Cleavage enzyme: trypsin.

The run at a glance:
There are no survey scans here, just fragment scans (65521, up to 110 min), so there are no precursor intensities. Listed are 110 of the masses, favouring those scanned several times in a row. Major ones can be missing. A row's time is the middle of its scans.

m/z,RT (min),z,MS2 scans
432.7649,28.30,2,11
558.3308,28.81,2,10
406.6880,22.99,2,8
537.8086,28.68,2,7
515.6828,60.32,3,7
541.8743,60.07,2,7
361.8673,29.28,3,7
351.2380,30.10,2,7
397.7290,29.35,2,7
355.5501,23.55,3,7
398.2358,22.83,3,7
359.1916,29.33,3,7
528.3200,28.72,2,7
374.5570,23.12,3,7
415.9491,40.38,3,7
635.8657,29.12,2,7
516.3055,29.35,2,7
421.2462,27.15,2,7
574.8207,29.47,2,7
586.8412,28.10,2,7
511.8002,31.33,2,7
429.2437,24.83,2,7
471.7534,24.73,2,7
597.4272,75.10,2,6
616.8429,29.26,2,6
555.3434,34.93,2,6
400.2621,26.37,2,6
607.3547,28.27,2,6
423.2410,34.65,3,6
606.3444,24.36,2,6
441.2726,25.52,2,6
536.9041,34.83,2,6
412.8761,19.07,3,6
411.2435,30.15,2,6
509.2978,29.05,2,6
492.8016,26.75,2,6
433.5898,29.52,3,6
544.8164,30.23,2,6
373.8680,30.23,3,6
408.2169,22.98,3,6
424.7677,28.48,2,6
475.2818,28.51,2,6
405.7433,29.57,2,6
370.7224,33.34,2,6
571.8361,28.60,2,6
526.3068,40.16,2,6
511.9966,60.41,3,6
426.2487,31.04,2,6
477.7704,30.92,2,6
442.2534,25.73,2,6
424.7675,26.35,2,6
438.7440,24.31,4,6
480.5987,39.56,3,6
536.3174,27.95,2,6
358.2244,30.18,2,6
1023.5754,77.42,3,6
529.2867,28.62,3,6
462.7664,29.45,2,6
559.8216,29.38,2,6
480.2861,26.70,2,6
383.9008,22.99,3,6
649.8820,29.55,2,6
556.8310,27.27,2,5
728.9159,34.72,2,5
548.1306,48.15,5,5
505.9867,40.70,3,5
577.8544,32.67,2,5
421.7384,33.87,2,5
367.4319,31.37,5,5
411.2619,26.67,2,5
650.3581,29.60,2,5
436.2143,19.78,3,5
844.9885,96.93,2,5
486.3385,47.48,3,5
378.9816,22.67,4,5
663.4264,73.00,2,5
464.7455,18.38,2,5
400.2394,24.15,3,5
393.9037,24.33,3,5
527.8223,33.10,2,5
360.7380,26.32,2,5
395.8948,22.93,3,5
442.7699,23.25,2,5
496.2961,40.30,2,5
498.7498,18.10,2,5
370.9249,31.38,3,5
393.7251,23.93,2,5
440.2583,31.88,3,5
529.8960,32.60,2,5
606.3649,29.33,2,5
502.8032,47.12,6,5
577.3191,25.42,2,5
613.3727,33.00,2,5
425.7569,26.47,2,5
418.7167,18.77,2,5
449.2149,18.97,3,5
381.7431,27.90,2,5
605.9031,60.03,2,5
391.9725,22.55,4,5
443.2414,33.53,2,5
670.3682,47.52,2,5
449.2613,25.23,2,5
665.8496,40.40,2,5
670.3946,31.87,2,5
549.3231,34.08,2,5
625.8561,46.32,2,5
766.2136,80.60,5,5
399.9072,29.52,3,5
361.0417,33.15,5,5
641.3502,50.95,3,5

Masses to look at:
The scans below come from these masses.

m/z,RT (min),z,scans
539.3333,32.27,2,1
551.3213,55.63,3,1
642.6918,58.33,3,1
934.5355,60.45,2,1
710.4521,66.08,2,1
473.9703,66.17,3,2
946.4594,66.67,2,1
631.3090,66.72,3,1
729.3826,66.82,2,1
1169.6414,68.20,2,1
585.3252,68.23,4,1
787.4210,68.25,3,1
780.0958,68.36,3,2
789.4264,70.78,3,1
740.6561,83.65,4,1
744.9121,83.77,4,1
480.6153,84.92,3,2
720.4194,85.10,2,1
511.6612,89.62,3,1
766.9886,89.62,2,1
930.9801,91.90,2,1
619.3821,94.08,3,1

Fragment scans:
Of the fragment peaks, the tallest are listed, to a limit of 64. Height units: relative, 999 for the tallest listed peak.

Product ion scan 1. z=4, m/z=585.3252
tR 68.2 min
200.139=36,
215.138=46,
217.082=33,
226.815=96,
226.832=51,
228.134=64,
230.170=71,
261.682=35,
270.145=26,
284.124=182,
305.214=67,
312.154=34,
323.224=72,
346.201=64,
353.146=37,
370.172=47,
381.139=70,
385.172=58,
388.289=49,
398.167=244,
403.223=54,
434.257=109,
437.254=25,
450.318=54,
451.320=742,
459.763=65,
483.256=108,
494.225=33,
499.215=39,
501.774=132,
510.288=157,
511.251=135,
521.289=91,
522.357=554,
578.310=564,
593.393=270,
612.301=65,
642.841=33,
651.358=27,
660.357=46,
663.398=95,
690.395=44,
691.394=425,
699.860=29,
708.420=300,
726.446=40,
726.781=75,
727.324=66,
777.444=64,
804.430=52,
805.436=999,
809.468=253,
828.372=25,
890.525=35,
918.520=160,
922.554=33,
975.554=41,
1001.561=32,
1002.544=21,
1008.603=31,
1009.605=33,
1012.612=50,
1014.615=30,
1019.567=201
Assignments: 451.320 is y1; 522.357 is y2; 261.682 is y2++; 593.393 is y3; 708.420 is y4; 809.468 is y5; 922.554 is y6; 660.357 is y10++; 434.257 is b1; 521.289 is b2; 578.310 is b3; 691.394 is b4; 805.436 is b5; 918.520 is b6; 1019.567 is b7; 346.201 is y4-NH3++; 510.288 is y7-NH3++; 651.358 is y10-H2O++; 1001.561 is b7-H2O; 1002.544 is b7-NH3; 663.398 is a4; 777.444 is a5; 890.525 is a6; 200.139 is int. LN-CO; 215.138 is int. IT; 217.082 is int. TD; 228.134 is int. LN; 270.145 is int. TPA; 284.124 is int. PAD; 385.172 is int. TPAD; 398.167 is int. PADN; 511.251 is int. PADNL; 612.301 is int. PADNLT; 305.214 is intact tag
Call: [TMTpro]-ESGLNITPADNLTDAAK[TMTpro]
Confidence: firm, 99%
Alternatives: nothing close

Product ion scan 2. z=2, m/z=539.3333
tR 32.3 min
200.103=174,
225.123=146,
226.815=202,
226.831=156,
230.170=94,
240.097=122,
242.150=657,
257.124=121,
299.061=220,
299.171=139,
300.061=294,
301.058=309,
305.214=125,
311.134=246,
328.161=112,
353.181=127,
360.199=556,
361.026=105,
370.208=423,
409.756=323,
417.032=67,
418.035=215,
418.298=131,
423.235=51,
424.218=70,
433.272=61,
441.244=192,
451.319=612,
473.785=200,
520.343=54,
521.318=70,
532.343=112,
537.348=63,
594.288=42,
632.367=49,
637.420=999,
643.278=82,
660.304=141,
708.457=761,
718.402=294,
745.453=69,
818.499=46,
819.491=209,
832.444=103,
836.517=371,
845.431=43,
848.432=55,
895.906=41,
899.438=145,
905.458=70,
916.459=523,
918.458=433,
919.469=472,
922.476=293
Assignments: 451.319 is y1; 637.420 is y3; 708.457 is y4; 836.517 is y5; 242.150 is b2; 370.208 is b3; 441.244 is b4; 520.343 is y2-H2O; 818.499 is y5-H2O; 819.491 is y5-NH3; 409.756 is y5-H2O++; 473.785 is y6-H2O++; 225.123 is b2-NH3; 353.181 is b3-NH3; 423.235 is b4-H2O; 424.218 is b4-NH3; 200.103 is int. QA; 257.124 is int. QQ; 299.171 is int. QAV; 328.161 is int. QQA; 305.214 is intact tag
Call: LQQAVSK[TMTpro]
Confidence: good, 95%
Alternatives: nothing close

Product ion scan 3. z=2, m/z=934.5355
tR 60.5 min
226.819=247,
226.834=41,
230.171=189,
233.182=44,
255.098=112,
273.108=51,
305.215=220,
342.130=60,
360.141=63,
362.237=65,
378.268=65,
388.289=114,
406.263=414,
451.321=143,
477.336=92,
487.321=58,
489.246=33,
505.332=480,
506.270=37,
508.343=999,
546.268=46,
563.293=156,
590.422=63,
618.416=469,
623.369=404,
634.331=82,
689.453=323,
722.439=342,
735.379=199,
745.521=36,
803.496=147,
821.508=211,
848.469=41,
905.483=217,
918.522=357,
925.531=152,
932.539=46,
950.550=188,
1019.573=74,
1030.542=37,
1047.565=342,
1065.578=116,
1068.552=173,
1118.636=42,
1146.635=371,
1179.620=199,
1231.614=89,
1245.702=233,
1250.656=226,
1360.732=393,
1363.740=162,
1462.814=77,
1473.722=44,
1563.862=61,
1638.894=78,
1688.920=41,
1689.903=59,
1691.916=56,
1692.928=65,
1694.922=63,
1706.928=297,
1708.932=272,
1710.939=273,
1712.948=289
Assignments: 451.321 is y1; 508.343 is y2; 623.369 is y3; 722.439 is y4; 821.508 is y5; 950.550 is y6; 1065.578 is y7; 1179.620 is y8; 1250.656 is y9; 1363.740 is y10; 1462.814 is y11; 406.263 is b1; 505.332 is b2; 618.416 is b3; 689.453 is b4; 803.496 is b5; 918.522 is b6; 1047.565 is b7; 1146.635 is b8; 1245.702 is b9; 1360.732 is b10; 932.539 is y6-H2O; 487.321 is b2-H2O; 1030.542 is b7-NH3; 378.268 is a1; 477.336 is a2; 590.422 is a3; 1019.573 is a7; 1118.636 is a8; 925.531 is p-H2O++; 305.215 is intact tag
Call: [TMTpro]-TVLANDEVVDGK[TMTpro]
Confidence: firm, 99%
Alternatives: nothing close

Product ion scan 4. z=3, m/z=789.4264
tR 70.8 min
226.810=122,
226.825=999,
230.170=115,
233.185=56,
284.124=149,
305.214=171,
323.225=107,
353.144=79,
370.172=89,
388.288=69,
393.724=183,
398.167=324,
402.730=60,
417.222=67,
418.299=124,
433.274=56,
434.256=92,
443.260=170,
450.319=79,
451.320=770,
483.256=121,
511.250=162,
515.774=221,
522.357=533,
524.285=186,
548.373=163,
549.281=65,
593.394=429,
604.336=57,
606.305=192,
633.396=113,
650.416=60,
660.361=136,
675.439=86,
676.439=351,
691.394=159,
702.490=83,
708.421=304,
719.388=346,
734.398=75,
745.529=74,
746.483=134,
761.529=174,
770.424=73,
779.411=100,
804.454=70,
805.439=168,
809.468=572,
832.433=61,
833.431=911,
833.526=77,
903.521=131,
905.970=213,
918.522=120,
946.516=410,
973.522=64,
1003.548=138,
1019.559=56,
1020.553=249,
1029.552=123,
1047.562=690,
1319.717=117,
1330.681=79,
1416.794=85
Compared with scan 1, the neutral mass is about 27.99 Da heavier. Shared peaks include that scan's b1, y1, y2, y3, y4, y5 and y10++. Moved by the same mass: that scan's b2 to 549.281, b3 to 606.305, b4 to 719.388, b5 to 833.431, b6 to 946.516.
Assignments: 451.320 is y1; 522.357 is y2; 593.394 is y3; 708.421 is y4; 809.468 is y5; 1319.717 is y10; 660.361 is y10++; 434.256 is b1; 549.281 is b2; 606.305 is b3; 719.388 is b4; 833.431 is b5; 946.516 is b6; 1047.562 is b7; 1330.681 is b10; 691.394 is y4-NH3; 1029.552 is b7-H2O; 805.439 is a5; 918.522 is a6; 284.124 is int. PAD; 398.167 is int. PADN; 511.250 is int. PADNL; 305.214 is intact tag
Call: [TMTpro]-ES[Formyl]GLNITPADNLTDAAK[TMTpro]
Confidence: good, 90%
Alternatives: nothing close

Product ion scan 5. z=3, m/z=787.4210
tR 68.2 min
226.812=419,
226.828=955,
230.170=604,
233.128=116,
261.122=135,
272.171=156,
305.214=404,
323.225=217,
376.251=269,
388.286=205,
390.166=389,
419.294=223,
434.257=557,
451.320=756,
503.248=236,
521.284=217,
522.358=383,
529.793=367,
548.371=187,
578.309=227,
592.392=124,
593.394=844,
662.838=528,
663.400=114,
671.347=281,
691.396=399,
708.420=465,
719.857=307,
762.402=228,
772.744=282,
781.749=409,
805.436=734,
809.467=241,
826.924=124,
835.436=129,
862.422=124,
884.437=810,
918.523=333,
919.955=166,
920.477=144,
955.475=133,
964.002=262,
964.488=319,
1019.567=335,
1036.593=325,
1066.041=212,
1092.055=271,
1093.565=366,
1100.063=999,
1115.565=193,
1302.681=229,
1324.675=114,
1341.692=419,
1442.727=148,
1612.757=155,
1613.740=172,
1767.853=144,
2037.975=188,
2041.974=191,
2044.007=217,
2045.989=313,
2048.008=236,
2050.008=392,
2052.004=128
Against scan 1, the neutral mass is about 21.97 Da heavier. Shared peaks include scan 1's b5, b6, b7, y1, y2, y3, y4 and y5. Shifted by that mass, divided by the ion's charge: that scan's y10++ to 671.347.
Assignments: 451.320 is y1; 522.358 is y2; 593.394 is y3; 708.420 is y4; 809.467 is y5; 1036.593 is y7; 1341.692 is y10; 671.347 is y10++; 1442.727 is y11; 835.436 is y13++; 920.477 is y15++; 964.002 is y16++; 434.257 is b1; 521.284 is b2; 578.309 is b3; 691.396 is b4; 805.436 is b5; 918.523 is b6; 1019.567 is b7; 1324.675 is b10; 1767.853 is b14; 662.838 is y10-NH3++; 826.924 is y13-NH3++; 955.475 is y16-NH3++; 663.400 is a4; 781.749 is p-NH3+++; 305.214 is intact tag
Call: [TMTpro]-ESGLNITPADNLTDAAK[TMTpro] plus a sodium ion in place of a proton (+21.982 Da), site not determined
Confidence: good, 90%
Alternatives: nothing close

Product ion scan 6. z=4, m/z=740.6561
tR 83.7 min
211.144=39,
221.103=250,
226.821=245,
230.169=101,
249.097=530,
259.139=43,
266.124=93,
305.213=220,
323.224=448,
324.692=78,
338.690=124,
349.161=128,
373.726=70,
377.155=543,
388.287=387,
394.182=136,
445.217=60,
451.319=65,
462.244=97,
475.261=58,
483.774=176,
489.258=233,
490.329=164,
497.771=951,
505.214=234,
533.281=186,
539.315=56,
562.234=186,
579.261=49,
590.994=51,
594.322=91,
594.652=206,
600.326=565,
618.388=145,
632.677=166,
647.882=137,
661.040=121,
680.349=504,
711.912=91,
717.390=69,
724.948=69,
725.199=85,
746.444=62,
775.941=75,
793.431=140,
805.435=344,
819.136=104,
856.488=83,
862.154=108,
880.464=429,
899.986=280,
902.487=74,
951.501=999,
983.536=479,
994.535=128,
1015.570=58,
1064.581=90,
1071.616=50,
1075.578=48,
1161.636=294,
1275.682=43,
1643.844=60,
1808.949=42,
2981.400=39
Assignments: 462.244 is y3; 533.281 is y4; 680.349 is y5; 793.431 is y6; 880.464 is y7; 951.501 is y8; 1064.581 is y9; 1161.636 is y10; 1275.682 is y11; 899.986 is b11++; 600.326 is b11+++; 632.677 is b12+++; 259.139 is y2-NH3; 445.217 is y3-NH3; 1643.844 is y15-H2O; 1075.578 is b15-NH3++; 377.155 is int. HQQ[Ammonia-loss]; 305.213 is intact tag
Call: [TMTpro]-QHQQ[Ammonia-loss]GK[TMTpro]PTSTNPIASIFAWTR
Confidence: speculative, 15%
Alternatives: [TMTpro]-Q[Ammonia-loss]HQQGK[TMTpro]PTSTNPIASIFAWTR (speculative, 10%); [TMTpro]-QHQ[Ammonia-loss]QGK[TMTpro]PTSTNPIASIFAWTR (speculative, 10%); another sequence or form (fair, 65%)
The peaks do not settle the modification site.

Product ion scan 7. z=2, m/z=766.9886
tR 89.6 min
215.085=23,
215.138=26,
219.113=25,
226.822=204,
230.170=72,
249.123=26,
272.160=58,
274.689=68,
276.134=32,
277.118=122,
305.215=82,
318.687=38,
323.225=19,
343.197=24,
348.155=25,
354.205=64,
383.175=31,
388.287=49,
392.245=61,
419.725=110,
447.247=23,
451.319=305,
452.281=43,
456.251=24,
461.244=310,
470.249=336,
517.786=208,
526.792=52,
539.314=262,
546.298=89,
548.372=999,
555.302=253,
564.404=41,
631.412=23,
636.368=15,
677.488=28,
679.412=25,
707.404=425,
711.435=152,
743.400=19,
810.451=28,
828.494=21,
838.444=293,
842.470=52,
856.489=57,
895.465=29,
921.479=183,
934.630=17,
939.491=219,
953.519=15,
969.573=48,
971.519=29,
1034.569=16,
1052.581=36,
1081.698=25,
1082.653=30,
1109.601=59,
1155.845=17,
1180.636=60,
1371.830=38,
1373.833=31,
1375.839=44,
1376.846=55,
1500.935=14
Assignments: 451.319 is y1; 564.404 is y2; 677.488 is y3; 934.630 is y6; 1081.698 is y7; 452.281 is b1; 743.400 is b4; 856.489 is b5; 969.573 is b6; 1082.653 is b7; 828.494 is a5; 305.215 is intact tag
Call: [TMTpro]-FFSGLILK[TMTpro]
Confidence: tentative, 45%
Alternatives: [TMTpro]-FFSGLIIK[TMTpro] (tentative, 45%)
These differ only by I and L, which have the same mass.
Apparently also in the isolation window: [TMTpro]-SFPAMTLGAFEMYPK[TMTpro], 3+, precursor 766.74. Ions: 539.314 is b2; 548.372 is y2; 636.368 is b3; 707.404 is b4; 711.435 is y3; 838.444 is b5; 939.491 is b6; 971.519 is y5; 1052.581 is b7; 1109.601 is b8; 1180.636 is b9

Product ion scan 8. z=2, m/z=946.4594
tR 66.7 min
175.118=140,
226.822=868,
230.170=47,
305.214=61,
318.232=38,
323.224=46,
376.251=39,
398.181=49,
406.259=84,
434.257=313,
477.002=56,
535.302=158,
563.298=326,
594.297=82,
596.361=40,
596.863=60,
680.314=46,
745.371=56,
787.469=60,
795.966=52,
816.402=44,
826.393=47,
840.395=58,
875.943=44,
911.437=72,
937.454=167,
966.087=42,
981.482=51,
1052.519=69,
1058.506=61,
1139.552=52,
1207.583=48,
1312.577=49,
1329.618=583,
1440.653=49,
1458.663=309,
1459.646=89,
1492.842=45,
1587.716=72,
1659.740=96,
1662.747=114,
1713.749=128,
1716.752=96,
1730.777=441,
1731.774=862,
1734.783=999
Assignments: 175.118 is y1; 840.395 is y7; 911.437 is y8; 1058.506 is y9; 1329.618 is y12; 1458.663 is y13; 434.257 is b1; 563.298 is b2; 981.482 is b6; 1052.519 is b7; 1139.552 is b8; 1312.577 is y12-NH3; 1440.653 is y13-H2O; 816.402 is b5-H2O; 406.259 is a1; 535.302 is a2; 937.454 is p-H2O++; 305.214 is intact tag
Call: [TMTpro]-EEPSSFASYGTWAR
Confidence: firm, 99%
Alternatives: nothing close

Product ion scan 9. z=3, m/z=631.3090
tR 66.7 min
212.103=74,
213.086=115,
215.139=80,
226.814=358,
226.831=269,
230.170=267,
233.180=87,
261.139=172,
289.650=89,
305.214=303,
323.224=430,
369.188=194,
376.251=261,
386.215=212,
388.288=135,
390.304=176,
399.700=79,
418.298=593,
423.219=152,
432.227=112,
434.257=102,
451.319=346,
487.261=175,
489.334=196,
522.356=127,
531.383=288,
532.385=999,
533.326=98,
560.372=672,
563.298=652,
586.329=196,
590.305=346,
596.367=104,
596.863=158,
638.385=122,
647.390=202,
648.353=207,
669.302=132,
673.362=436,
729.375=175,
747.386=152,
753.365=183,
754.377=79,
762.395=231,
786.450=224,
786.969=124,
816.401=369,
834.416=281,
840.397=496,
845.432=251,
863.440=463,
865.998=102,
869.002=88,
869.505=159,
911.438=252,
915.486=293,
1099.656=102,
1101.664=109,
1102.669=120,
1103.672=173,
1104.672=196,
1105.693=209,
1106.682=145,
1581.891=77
Same neutral mass as scan 8, at another charge and at about the same time. The peaks in common include scan 8's b1, b2, y7 and y8.
Assignments: 590.305 is y5; 753.365 is y6; 840.397 is y7; 911.438 is y8; 434.257 is b1; 563.298 is b2; 747.386 is b4; 834.416 is b5; 729.375 is b4-H2O; 816.401 is b5-H2O; 305.214 is intact tag
Call: [TMTpro]-EEPSSFASYGTWAR
Confidence: firm, 99%
Alternatives: nothing close
Apparently also in the isolation window: [TMTpro]-LDDNTIEISVTPNR, 3+, precursor 631.01. Ions: 386.215 is y3; 487.261 is y4; 533.326 is b2; 586.329 is y5; 648.353 is b3; 673.362 is y6; 762.395 is b4; 786.450 is y7; 863.440 is b5; 915.486 is y8

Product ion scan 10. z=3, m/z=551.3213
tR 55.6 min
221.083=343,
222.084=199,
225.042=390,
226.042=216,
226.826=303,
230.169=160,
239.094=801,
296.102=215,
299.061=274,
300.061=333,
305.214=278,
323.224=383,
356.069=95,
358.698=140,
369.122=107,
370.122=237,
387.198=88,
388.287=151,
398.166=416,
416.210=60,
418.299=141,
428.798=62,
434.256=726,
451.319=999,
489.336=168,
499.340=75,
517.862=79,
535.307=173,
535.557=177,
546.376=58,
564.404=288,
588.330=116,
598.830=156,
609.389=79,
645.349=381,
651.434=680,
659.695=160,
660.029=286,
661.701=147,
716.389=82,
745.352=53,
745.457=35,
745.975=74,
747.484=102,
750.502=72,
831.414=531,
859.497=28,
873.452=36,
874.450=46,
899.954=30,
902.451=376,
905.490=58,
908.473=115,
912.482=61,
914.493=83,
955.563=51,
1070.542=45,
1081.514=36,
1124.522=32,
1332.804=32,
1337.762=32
Assignments: 451.319 is y1; 564.404 is y2; 651.434 is y3; 750.502 is y4; 434.256 is b1; 588.330 is b3; 645.349 is b4; 716.389 is b5; 831.414 is b6; 902.451 is b7; 1070.542 is b9-H2O; 398.166 is int. PGGAD; 305.214 is intact tag
Call: [TMTpro]-EPGGADAVSLK[TMTpro]
Confidence: firm, 99%
Alternatives: nothing close

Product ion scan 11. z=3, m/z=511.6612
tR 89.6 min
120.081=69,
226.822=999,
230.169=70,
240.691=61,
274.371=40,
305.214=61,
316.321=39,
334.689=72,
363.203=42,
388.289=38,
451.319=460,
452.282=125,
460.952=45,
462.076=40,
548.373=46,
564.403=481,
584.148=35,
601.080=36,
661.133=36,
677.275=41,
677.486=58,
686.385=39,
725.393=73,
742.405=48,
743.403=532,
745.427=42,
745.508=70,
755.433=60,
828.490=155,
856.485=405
Assignments: 451.319 is y1; 564.403 is y2; 677.486 is y3; 452.282 is b1; 686.385 is b3; 743.403 is b4; 856.485 is b5; 725.393 is b4-H2O; 828.490 is a5; 120.081 is immonium F; 305.214 is intact tag
Call: [TMTpro]-FFSGLILK[TMTpro]
Confidence: tentative, 50%
Alternatives: [TMTpro]-FFSGLIIK[TMTpro] (tentative, 50%)
These differ only by I and L, which have the same mass.

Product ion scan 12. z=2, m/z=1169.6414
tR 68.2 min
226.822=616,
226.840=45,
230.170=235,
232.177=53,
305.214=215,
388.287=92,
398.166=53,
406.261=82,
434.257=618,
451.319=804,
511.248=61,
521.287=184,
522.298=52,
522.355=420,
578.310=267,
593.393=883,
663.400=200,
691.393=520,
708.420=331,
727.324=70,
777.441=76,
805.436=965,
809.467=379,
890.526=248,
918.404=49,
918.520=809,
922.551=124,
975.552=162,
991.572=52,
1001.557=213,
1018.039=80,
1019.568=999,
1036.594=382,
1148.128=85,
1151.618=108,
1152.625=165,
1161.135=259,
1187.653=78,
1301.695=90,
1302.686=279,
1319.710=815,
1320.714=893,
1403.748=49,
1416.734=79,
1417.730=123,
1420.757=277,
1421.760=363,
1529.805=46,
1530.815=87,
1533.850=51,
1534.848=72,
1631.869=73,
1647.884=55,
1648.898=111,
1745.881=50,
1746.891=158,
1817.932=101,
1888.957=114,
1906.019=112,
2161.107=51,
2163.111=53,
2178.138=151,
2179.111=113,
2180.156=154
The same neutral mass as scan 1, at another charge and at about the same time. Shared peaks include that scan's b6, b7, y1, y2, y3, y4, y5 and y6.
Assignments: 451.319 is y1; 522.355 is y2; 593.393 is y3; 708.420 is y4; 809.467 is y5; 922.551 is y6; 1036.594 is y7; 1151.618 is y8; 1319.710 is y10; 1420.757 is y11; 1533.850 is y12; 1647.884 is y13; 434.257 is b1; 521.287 is b2; 578.310 is b3; 691.393 is b4; 805.436 is b5; 918.520 is b6; 1019.568 is b7; 1187.653 is b9; 1302.686 is b10; 1416.734 is b11; 1529.805 is b12; 1745.881 is b14; 1301.695 is y10-H2O; 1001.557 is b7-H2O; 406.261 is a1; 663.400 is a4; 777.441 is a5; 890.526 is a6; 991.572 is a7; 1161.135 is p-NH3++; 398.166 is int. PADN; 511.248 is int. PADNL; 305.214 is intact tag; 1320.714 is y10 isotope; 1417.730 is b11 isotope; 1421.760 is y11 isotope; 1534.848 is y12 isotope
Call: [TMTpro]-ESGLNITPADNLTDAAK[TMTpro]
Confidence: firm, 99%
Alternatives: nothing close

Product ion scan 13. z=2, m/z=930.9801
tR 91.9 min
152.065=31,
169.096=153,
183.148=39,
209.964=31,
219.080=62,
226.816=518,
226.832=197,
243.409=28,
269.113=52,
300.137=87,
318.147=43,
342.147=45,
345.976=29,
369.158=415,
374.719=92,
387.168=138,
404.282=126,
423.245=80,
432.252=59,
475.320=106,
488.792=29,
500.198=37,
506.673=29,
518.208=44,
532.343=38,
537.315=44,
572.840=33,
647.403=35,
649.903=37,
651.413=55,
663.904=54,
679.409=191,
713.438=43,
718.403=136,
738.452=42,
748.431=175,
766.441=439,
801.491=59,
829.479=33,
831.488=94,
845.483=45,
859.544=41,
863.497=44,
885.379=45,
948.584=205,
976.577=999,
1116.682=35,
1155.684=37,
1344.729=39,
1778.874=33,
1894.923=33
Assignments: 269.113 is y2; 885.379 is y8; 404.282 is b1; 475.320 is b2; 532.343 is b3; 679.409 is b4; 766.441 is b5; 863.497 is b6; 976.577 is b7; 748.431 is b5-H2O; 845.483 is b6-H2O; 1344.729 is b11-H2O; 651.413 is a4; 948.584 is a7; 169.096 is int. PA; 219.080 is int. MS; 300.137 is int. PAM; 318.147 is int. SMV; 387.168 is int. PAMS; 518.208 is int. PAMSM
Call: [TMTpro]-VAGFSPIPAMSMVSY
Confidence: firm, 99%
Alternatives: nothing close

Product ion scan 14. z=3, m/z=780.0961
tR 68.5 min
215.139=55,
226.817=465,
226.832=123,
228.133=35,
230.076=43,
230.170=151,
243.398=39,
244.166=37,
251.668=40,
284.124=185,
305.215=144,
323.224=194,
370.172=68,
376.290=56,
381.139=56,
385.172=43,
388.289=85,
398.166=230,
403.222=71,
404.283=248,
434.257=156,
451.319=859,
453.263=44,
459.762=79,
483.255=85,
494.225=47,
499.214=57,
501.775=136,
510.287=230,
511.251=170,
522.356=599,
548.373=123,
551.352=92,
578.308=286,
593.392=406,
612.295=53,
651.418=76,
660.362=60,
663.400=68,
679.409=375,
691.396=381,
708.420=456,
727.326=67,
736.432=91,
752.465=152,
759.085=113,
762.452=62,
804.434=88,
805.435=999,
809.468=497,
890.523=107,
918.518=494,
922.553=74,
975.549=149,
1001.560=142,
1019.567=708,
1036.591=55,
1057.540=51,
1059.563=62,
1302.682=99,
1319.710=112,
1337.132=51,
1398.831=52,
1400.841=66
Same neutral mass as scan 12, in a different charge state and at about the same time. The peaks in common include scan 12's y1, y2, y3, y4, y5, y6, y7 and y10.
Assignments: 451.319 is y1; 522.356 is y2; 593.392 is y3; 708.420 is y4; 809.468 is y5; 922.553 is y6; 1036.591 is y7; 1319.710 is y10; 660.362 is y10++; 434.257 is b1; 578.308 is b3; 691.396 is b4; 805.435 is b5; 918.518 is b6; 1019.567 is b7; 1302.682 is b10; 453.263 is y6-NH3++; 510.287 is y7-NH3++; 1001.560 is b7-H2O; 663.400 is a4; 890.523 is a6; 215.139 is int. IT; 228.133 is int. LN; 230.076 is int. DN; 284.124 is int. PAD; 385.172 is int. TPAD; 398.166 is int. PADN; 511.251 is int. PADNL; 612.295 is int. PADNLT; 305.215 is intact tag
Call: [TMTpro]-ESGLNITPADNLTDAAK[TMTpro]
Confidence: firm, 99%
Alternatives: nothing close

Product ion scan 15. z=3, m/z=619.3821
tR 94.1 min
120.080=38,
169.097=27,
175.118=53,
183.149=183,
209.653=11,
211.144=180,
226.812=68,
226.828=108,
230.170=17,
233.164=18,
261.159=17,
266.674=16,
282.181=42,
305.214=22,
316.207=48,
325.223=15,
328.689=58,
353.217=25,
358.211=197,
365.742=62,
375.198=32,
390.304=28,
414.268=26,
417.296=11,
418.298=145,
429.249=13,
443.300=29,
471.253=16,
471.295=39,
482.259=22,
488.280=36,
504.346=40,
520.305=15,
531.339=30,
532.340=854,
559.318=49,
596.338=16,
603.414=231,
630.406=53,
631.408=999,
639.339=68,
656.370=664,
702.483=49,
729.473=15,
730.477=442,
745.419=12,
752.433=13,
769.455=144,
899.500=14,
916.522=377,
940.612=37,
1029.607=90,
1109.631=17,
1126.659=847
Assignments: 175.118 is y1; 375.198 is y3; 488.280 is y4; 559.318 is y5; 656.370 is y6; 328.689 is y6++; 769.455 is y7; 916.522 is y8; 1029.607 is y9; 1126.659 is y10; 418.298 is b1; 532.340 is b2; 631.408 is b3; 730.477 is b4; 940.612 is b6; 471.253 is y4-NH3; 639.339 is y6-NH3; 752.433 is y7-NH3; 899.500 is y8-NH3; 1109.631 is y10-NH3; 390.304 is a1; 504.346 is a2; 603.414 is a3; 702.483 is a4; 169.097 is int. PA; 183.149 is int. PI-CO; 211.144 is int. PI; 233.164 is int. IF-CO; 261.159 is int. IF; 282.181 is int. LPA; 353.217 is int. PALA; 358.211 is int. PIF; 429.249 is int. FLPA; 471.295 is int. PIFL; 482.259 is int. PALAE; 120.080 is immonium F; 305.214 is intact tag
Call: [TMTpro]-LNVVPIFLPALAER
Confidence: firm, 99%
Alternatives: nothing close

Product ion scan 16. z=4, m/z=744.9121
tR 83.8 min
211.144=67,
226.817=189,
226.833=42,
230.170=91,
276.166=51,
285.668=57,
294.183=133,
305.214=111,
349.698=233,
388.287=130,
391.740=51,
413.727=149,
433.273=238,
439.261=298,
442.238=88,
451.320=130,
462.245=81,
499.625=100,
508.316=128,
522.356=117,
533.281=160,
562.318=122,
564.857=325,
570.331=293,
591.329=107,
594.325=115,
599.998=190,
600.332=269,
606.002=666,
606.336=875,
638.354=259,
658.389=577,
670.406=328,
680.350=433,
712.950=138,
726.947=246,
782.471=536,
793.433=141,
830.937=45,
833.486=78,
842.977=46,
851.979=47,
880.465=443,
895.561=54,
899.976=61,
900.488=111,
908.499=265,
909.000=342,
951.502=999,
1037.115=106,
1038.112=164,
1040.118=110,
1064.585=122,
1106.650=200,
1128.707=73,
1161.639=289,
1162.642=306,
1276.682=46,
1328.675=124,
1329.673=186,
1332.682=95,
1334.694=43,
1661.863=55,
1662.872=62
Assignments: 276.166 is y2; 462.245 is y3; 533.281 is y4; 680.350 is y5; 793.433 is y6; 880.465 is y7; 951.502 is y8; 1064.585 is y9; 1161.639 is y10; 1661.863 is y15; 433.273 is b1; 570.331 is b2; 285.668 is b2++; 349.698 is b3++; 413.727 is b4++; 442.238 is b5++; 658.389 is b6++; 439.261 is b6+++; 908.499 is b11++; 606.002 is b11+++; 211.144 is int. PI; 305.214 is intact tag; 606.336 is b11+++ isotope; 909.000 is b11++ isotope; 1162.642 is y10 isotope; 1662.872 is y15 isotope
Call: [TMTpro]-QHQQGK[TMTpro]PTSTNPIASIFAWTR
Confidence: firm, 99%
Alternatives: nothing close
Apparently also in the isolation window: [TMTpro]-MFK[TMTpro]LPNLPYAK[TMTpro], 3+, precursor 745.46. Ions: 451.320 is y1; 522.356 is y2; 782.471 is y4; 895.561 is y5; 1106.650 is y7; 1128.707 is b4

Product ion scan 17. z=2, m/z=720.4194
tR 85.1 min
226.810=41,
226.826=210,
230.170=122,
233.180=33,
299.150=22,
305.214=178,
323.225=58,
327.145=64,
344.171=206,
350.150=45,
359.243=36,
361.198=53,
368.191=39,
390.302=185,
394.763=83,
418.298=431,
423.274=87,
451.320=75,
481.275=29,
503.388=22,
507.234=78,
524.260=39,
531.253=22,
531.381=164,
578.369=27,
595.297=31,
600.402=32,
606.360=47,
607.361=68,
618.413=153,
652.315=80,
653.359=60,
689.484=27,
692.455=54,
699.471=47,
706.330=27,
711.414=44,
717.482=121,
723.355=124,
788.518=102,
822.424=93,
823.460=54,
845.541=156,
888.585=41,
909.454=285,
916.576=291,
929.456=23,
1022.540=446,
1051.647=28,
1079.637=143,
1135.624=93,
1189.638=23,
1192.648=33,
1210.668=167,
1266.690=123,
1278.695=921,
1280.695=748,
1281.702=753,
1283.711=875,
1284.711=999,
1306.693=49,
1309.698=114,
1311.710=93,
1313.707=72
Assignments: 361.198 is y2; 524.260 is y3; 595.297 is y4; 652.315 is y5; 723.355 is y6; 822.424 is y7; 909.454 is y8; 1022.540 is y9; 418.298 is b1; 531.381 is b2; 618.413 is b3; 717.482 is b4; 788.518 is b5; 845.541 is b6; 916.576 is b7; 1079.637 is b8; 344.171 is y2-NH3; 507.234 is y3-NH3; 706.330 is y6-NH3; 600.402 is b3-H2O; 699.471 is b4-H2O; 390.302 is a1; 503.388 is a2; 689.484 is a4; 888.585 is a7; 1051.647 is a8; 711.414 is p-H2O++; 305.214 is intact tag
Call: [TMTpro]-LLSVAGAYWR
Confidence: firm, 99%
Alternatives: nothing close

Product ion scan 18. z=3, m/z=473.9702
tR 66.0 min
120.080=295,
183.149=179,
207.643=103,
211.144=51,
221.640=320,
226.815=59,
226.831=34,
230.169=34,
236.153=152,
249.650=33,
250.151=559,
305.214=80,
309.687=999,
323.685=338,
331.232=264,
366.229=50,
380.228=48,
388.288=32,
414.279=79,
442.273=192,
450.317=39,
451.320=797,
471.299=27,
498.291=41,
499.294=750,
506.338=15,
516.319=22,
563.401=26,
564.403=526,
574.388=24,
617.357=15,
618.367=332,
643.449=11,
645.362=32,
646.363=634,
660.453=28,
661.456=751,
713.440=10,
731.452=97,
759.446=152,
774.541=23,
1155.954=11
Assignments: 451.320 is y1; 564.403 is y2; 661.456 is y3; 331.232 is y3++; 774.541 is y4; 442.273 is b1; 221.640 is b1++; 499.294 is b2; 250.151 is b2++; 646.363 is b3; 323.685 is b3++; 759.446 is b4; 380.228 is b4++; 643.449 is y3-H2O; 414.279 is a1; 471.299 is a2; 618.367 is a3; 731.452 is a4; 183.149 is int. LP-CO; 211.144 is int. LP; 120.080 is immonium F; 305.214 is intact tag
Call: [TMTpro]-HGFLPLK[TMTpro]
Confidence: firm, 99%
Alternatives: nothing close

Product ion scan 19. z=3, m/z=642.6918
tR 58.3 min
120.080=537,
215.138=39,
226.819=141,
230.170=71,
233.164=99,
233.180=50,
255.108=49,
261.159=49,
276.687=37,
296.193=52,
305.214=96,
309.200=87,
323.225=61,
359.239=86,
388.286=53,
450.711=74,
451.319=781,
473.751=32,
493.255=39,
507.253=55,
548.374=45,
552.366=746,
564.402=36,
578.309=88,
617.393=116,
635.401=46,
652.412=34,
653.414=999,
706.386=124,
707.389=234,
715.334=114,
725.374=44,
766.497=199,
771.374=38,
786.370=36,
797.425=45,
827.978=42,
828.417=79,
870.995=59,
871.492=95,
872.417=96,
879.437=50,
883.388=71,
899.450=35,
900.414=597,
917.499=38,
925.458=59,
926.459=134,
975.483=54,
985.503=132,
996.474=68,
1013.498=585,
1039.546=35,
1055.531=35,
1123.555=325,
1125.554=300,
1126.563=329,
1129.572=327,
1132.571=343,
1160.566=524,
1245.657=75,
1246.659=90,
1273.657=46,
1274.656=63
Assignments: 451.319 is y1; 552.366 is y2; 276.687 is y2++; 653.414 is y3; 766.497 is y4; 870.995 is y12++; 771.374 is b7; 900.414 is b8; 450.711 is b8++; 1013.498 is b9; 507.253 is b9++; 1160.566 is b10; 1273.657 is b11; 635.401 is y3-H2O; 255.108 is b3-H2O; 883.388 is b8-NH3; 996.474 is b9-NH3; 872.417 is a8; 985.503 is a9; 1132.571 is a10; 1245.657 is a11; 215.138 is int. IT; 233.164 is int. LF-CO; 261.159 is int. LF; 120.080 is immonium F; 305.214 is intact tag; 871.492 is y12++ isotope; 1246.659 is a11 isotope; 1274.656 is b11 isotope
Call: NASVNREELFITTK[TMTpro]
Confidence: firm, 99%
Alternatives: nothing close

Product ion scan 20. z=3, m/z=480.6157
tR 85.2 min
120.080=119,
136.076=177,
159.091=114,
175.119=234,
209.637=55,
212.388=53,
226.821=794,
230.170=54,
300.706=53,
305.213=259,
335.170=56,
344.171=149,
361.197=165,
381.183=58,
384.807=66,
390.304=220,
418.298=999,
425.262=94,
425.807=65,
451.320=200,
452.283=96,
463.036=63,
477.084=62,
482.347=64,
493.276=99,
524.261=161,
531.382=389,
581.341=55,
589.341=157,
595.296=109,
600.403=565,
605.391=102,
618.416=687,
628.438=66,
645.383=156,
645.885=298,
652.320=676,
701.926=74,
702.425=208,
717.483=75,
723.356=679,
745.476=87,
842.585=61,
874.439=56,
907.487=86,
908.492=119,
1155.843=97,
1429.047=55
The same neutral mass as scan 17, in a different charge state and at about the same time. Recurring here: that scan's b2, b3, b4, y2, y3, y4, y5 and y6.
Assignments: 175.119 is y1; 361.197 is y2; 524.261 is y3; 595.296 is y4; 652.320 is y5; 723.356 is y6; 418.298 is b1; 531.382 is b2; 618.416 is b3; 717.483 is b4; 344.171 is y2-NH3; 600.403 is b3-H2O; 390.304 is a1; 136.076 is immonium Y; 159.091 is immonium W; 305.213 is intact tag
Call: [TMTpro]-LLSVAGAYWR
Confidence: firm, 99%
Alternatives: nothing close

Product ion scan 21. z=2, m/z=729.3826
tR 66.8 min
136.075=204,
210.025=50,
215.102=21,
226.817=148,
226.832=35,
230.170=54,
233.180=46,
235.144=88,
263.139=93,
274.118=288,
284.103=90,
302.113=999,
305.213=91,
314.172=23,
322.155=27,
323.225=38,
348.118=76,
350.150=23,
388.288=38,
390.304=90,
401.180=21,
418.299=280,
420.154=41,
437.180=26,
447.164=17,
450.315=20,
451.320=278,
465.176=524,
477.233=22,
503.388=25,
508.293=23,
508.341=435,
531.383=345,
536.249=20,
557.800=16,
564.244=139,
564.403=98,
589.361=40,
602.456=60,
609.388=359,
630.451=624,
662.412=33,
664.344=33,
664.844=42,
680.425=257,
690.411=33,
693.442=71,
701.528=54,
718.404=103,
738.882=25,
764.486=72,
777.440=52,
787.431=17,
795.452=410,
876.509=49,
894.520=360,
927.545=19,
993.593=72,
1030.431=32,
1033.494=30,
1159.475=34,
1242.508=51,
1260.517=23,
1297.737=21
Assignments: 451.320 is y1; 508.341 is y2; 609.388 is y3; 680.425 is y4; 795.452 is y5; 894.520 is y6; 993.593 is y7; 302.113 is b2; 465.176 is b3; 564.244 is b4; 662.412 is y4-H2O; 777.440 is y5-H2O; 876.509 is y6-H2O; 284.103 is b2-H2O; 447.164 is b3-H2O; 274.118 is a2; 437.180 is a3; 536.249 is a4; 215.102 is int. VD; 235.144 is int. YV-CO; 263.139 is int. YV; 314.172 is int. VVD; 322.155 is int. WY-CO; 350.150 is int. WY; 477.233 is int. YVVD; 136.075 is immonium Y; 305.213 is intact tag
Call: DWYVVDATGK[TMTpro]
Confidence: firm, 99%
Alternatives: nothing close

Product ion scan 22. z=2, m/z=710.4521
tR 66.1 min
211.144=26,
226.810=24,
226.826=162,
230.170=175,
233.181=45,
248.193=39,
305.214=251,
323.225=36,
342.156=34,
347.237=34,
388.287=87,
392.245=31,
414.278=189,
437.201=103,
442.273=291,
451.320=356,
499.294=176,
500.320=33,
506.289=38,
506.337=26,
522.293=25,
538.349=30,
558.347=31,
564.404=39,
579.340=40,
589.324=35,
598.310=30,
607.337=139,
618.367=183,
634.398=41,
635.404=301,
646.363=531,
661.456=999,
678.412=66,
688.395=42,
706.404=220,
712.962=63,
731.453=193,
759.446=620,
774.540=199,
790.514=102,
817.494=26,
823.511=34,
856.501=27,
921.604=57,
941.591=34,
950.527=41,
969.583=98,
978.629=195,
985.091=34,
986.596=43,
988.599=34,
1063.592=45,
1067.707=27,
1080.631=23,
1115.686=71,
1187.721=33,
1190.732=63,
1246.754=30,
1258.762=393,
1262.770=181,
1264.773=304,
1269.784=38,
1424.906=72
The same neutral mass as scan 18, in a different charge state and at about the same time. Recurring here: scan 18's b1, b2, b3, b4, y1, y2, y3 and y4.
Assignments: 451.320 is y1; 564.404 is y2; 661.456 is y3; 774.540 is y4; 921.604 is y5; 978.629 is y6; 442.273 is b1; 499.294 is b2; 646.363 is b3; 759.446 is b4; 856.501 is b5; 969.583 is b6; 414.278 is a1; 618.367 is a3; 731.453 is a4; 941.591 is a6; 211.144 is int. LP; 305.214 is intact tag
Call: [TMTpro]-HGFLPLK[TMTpro]
Confidence: firm, 99%
Alternatives: nothing close

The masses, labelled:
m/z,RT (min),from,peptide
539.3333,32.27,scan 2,LQQAVSK[TMTpro]
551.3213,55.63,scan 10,[TMTpro]-EPGGADAVSLK[TMTpro]
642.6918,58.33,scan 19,NASVNREELFITTK[TMTpro]
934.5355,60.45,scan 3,[TMTpro]-TVLANDEVVDGK[TMTpro]
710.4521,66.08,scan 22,[TMTpro]-HGFLPLK[TMTpro]
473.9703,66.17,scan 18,[TMTpro]-HGFLPLK[TMTpro]
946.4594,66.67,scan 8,[TMTpro]-EEPSSFASYGTWAR
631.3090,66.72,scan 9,[TMTpro]-EEPSSFASYGTWAR
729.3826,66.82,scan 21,DWYVVDATGK[TMTpro]
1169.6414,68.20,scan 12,[TMTpro]-ESGLNITPADNLTDAAK[TMTpro]
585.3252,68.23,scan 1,[TMTpro]-ESGLNITPADNLTDAAK[TMTpro]
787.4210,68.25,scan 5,[TMTpro]-ESGLNITPADNLTDAAK[TMTpro] with a sodium ion in place of a proton (+21.982 Da); the site is not settled
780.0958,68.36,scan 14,[TMTpro]-ESGLNITPADNLTDAAK[TMTpro]
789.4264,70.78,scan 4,[TMTpro]-ES[Formyl]GLNITPADNLTDAAK[TMTpro]
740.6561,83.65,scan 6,[TMTpro]-QHQQ[Ammonia-loss]GK[TMTpro]PTSTNPIASIFAWTR (only a guess)
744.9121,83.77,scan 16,[TMTpro]-QHQQGK[TMTpro]PTSTNPIASIFAWTR
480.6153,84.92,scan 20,[TMTpro]-LLSVAGAYWR
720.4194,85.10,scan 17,[TMTpro]-LLSVAGAYWR
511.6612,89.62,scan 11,[TMTpro]-FFSGLILK[TMTpro] (I or L uncertain)
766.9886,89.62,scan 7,[TMTpro]-FFSGLILK[TMTpro] (I or L uncertain)
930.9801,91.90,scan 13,[TMTpro]-VAGFSPIPAMSMVSY
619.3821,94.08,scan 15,[TMTpro]-LNVVPIFLPALAER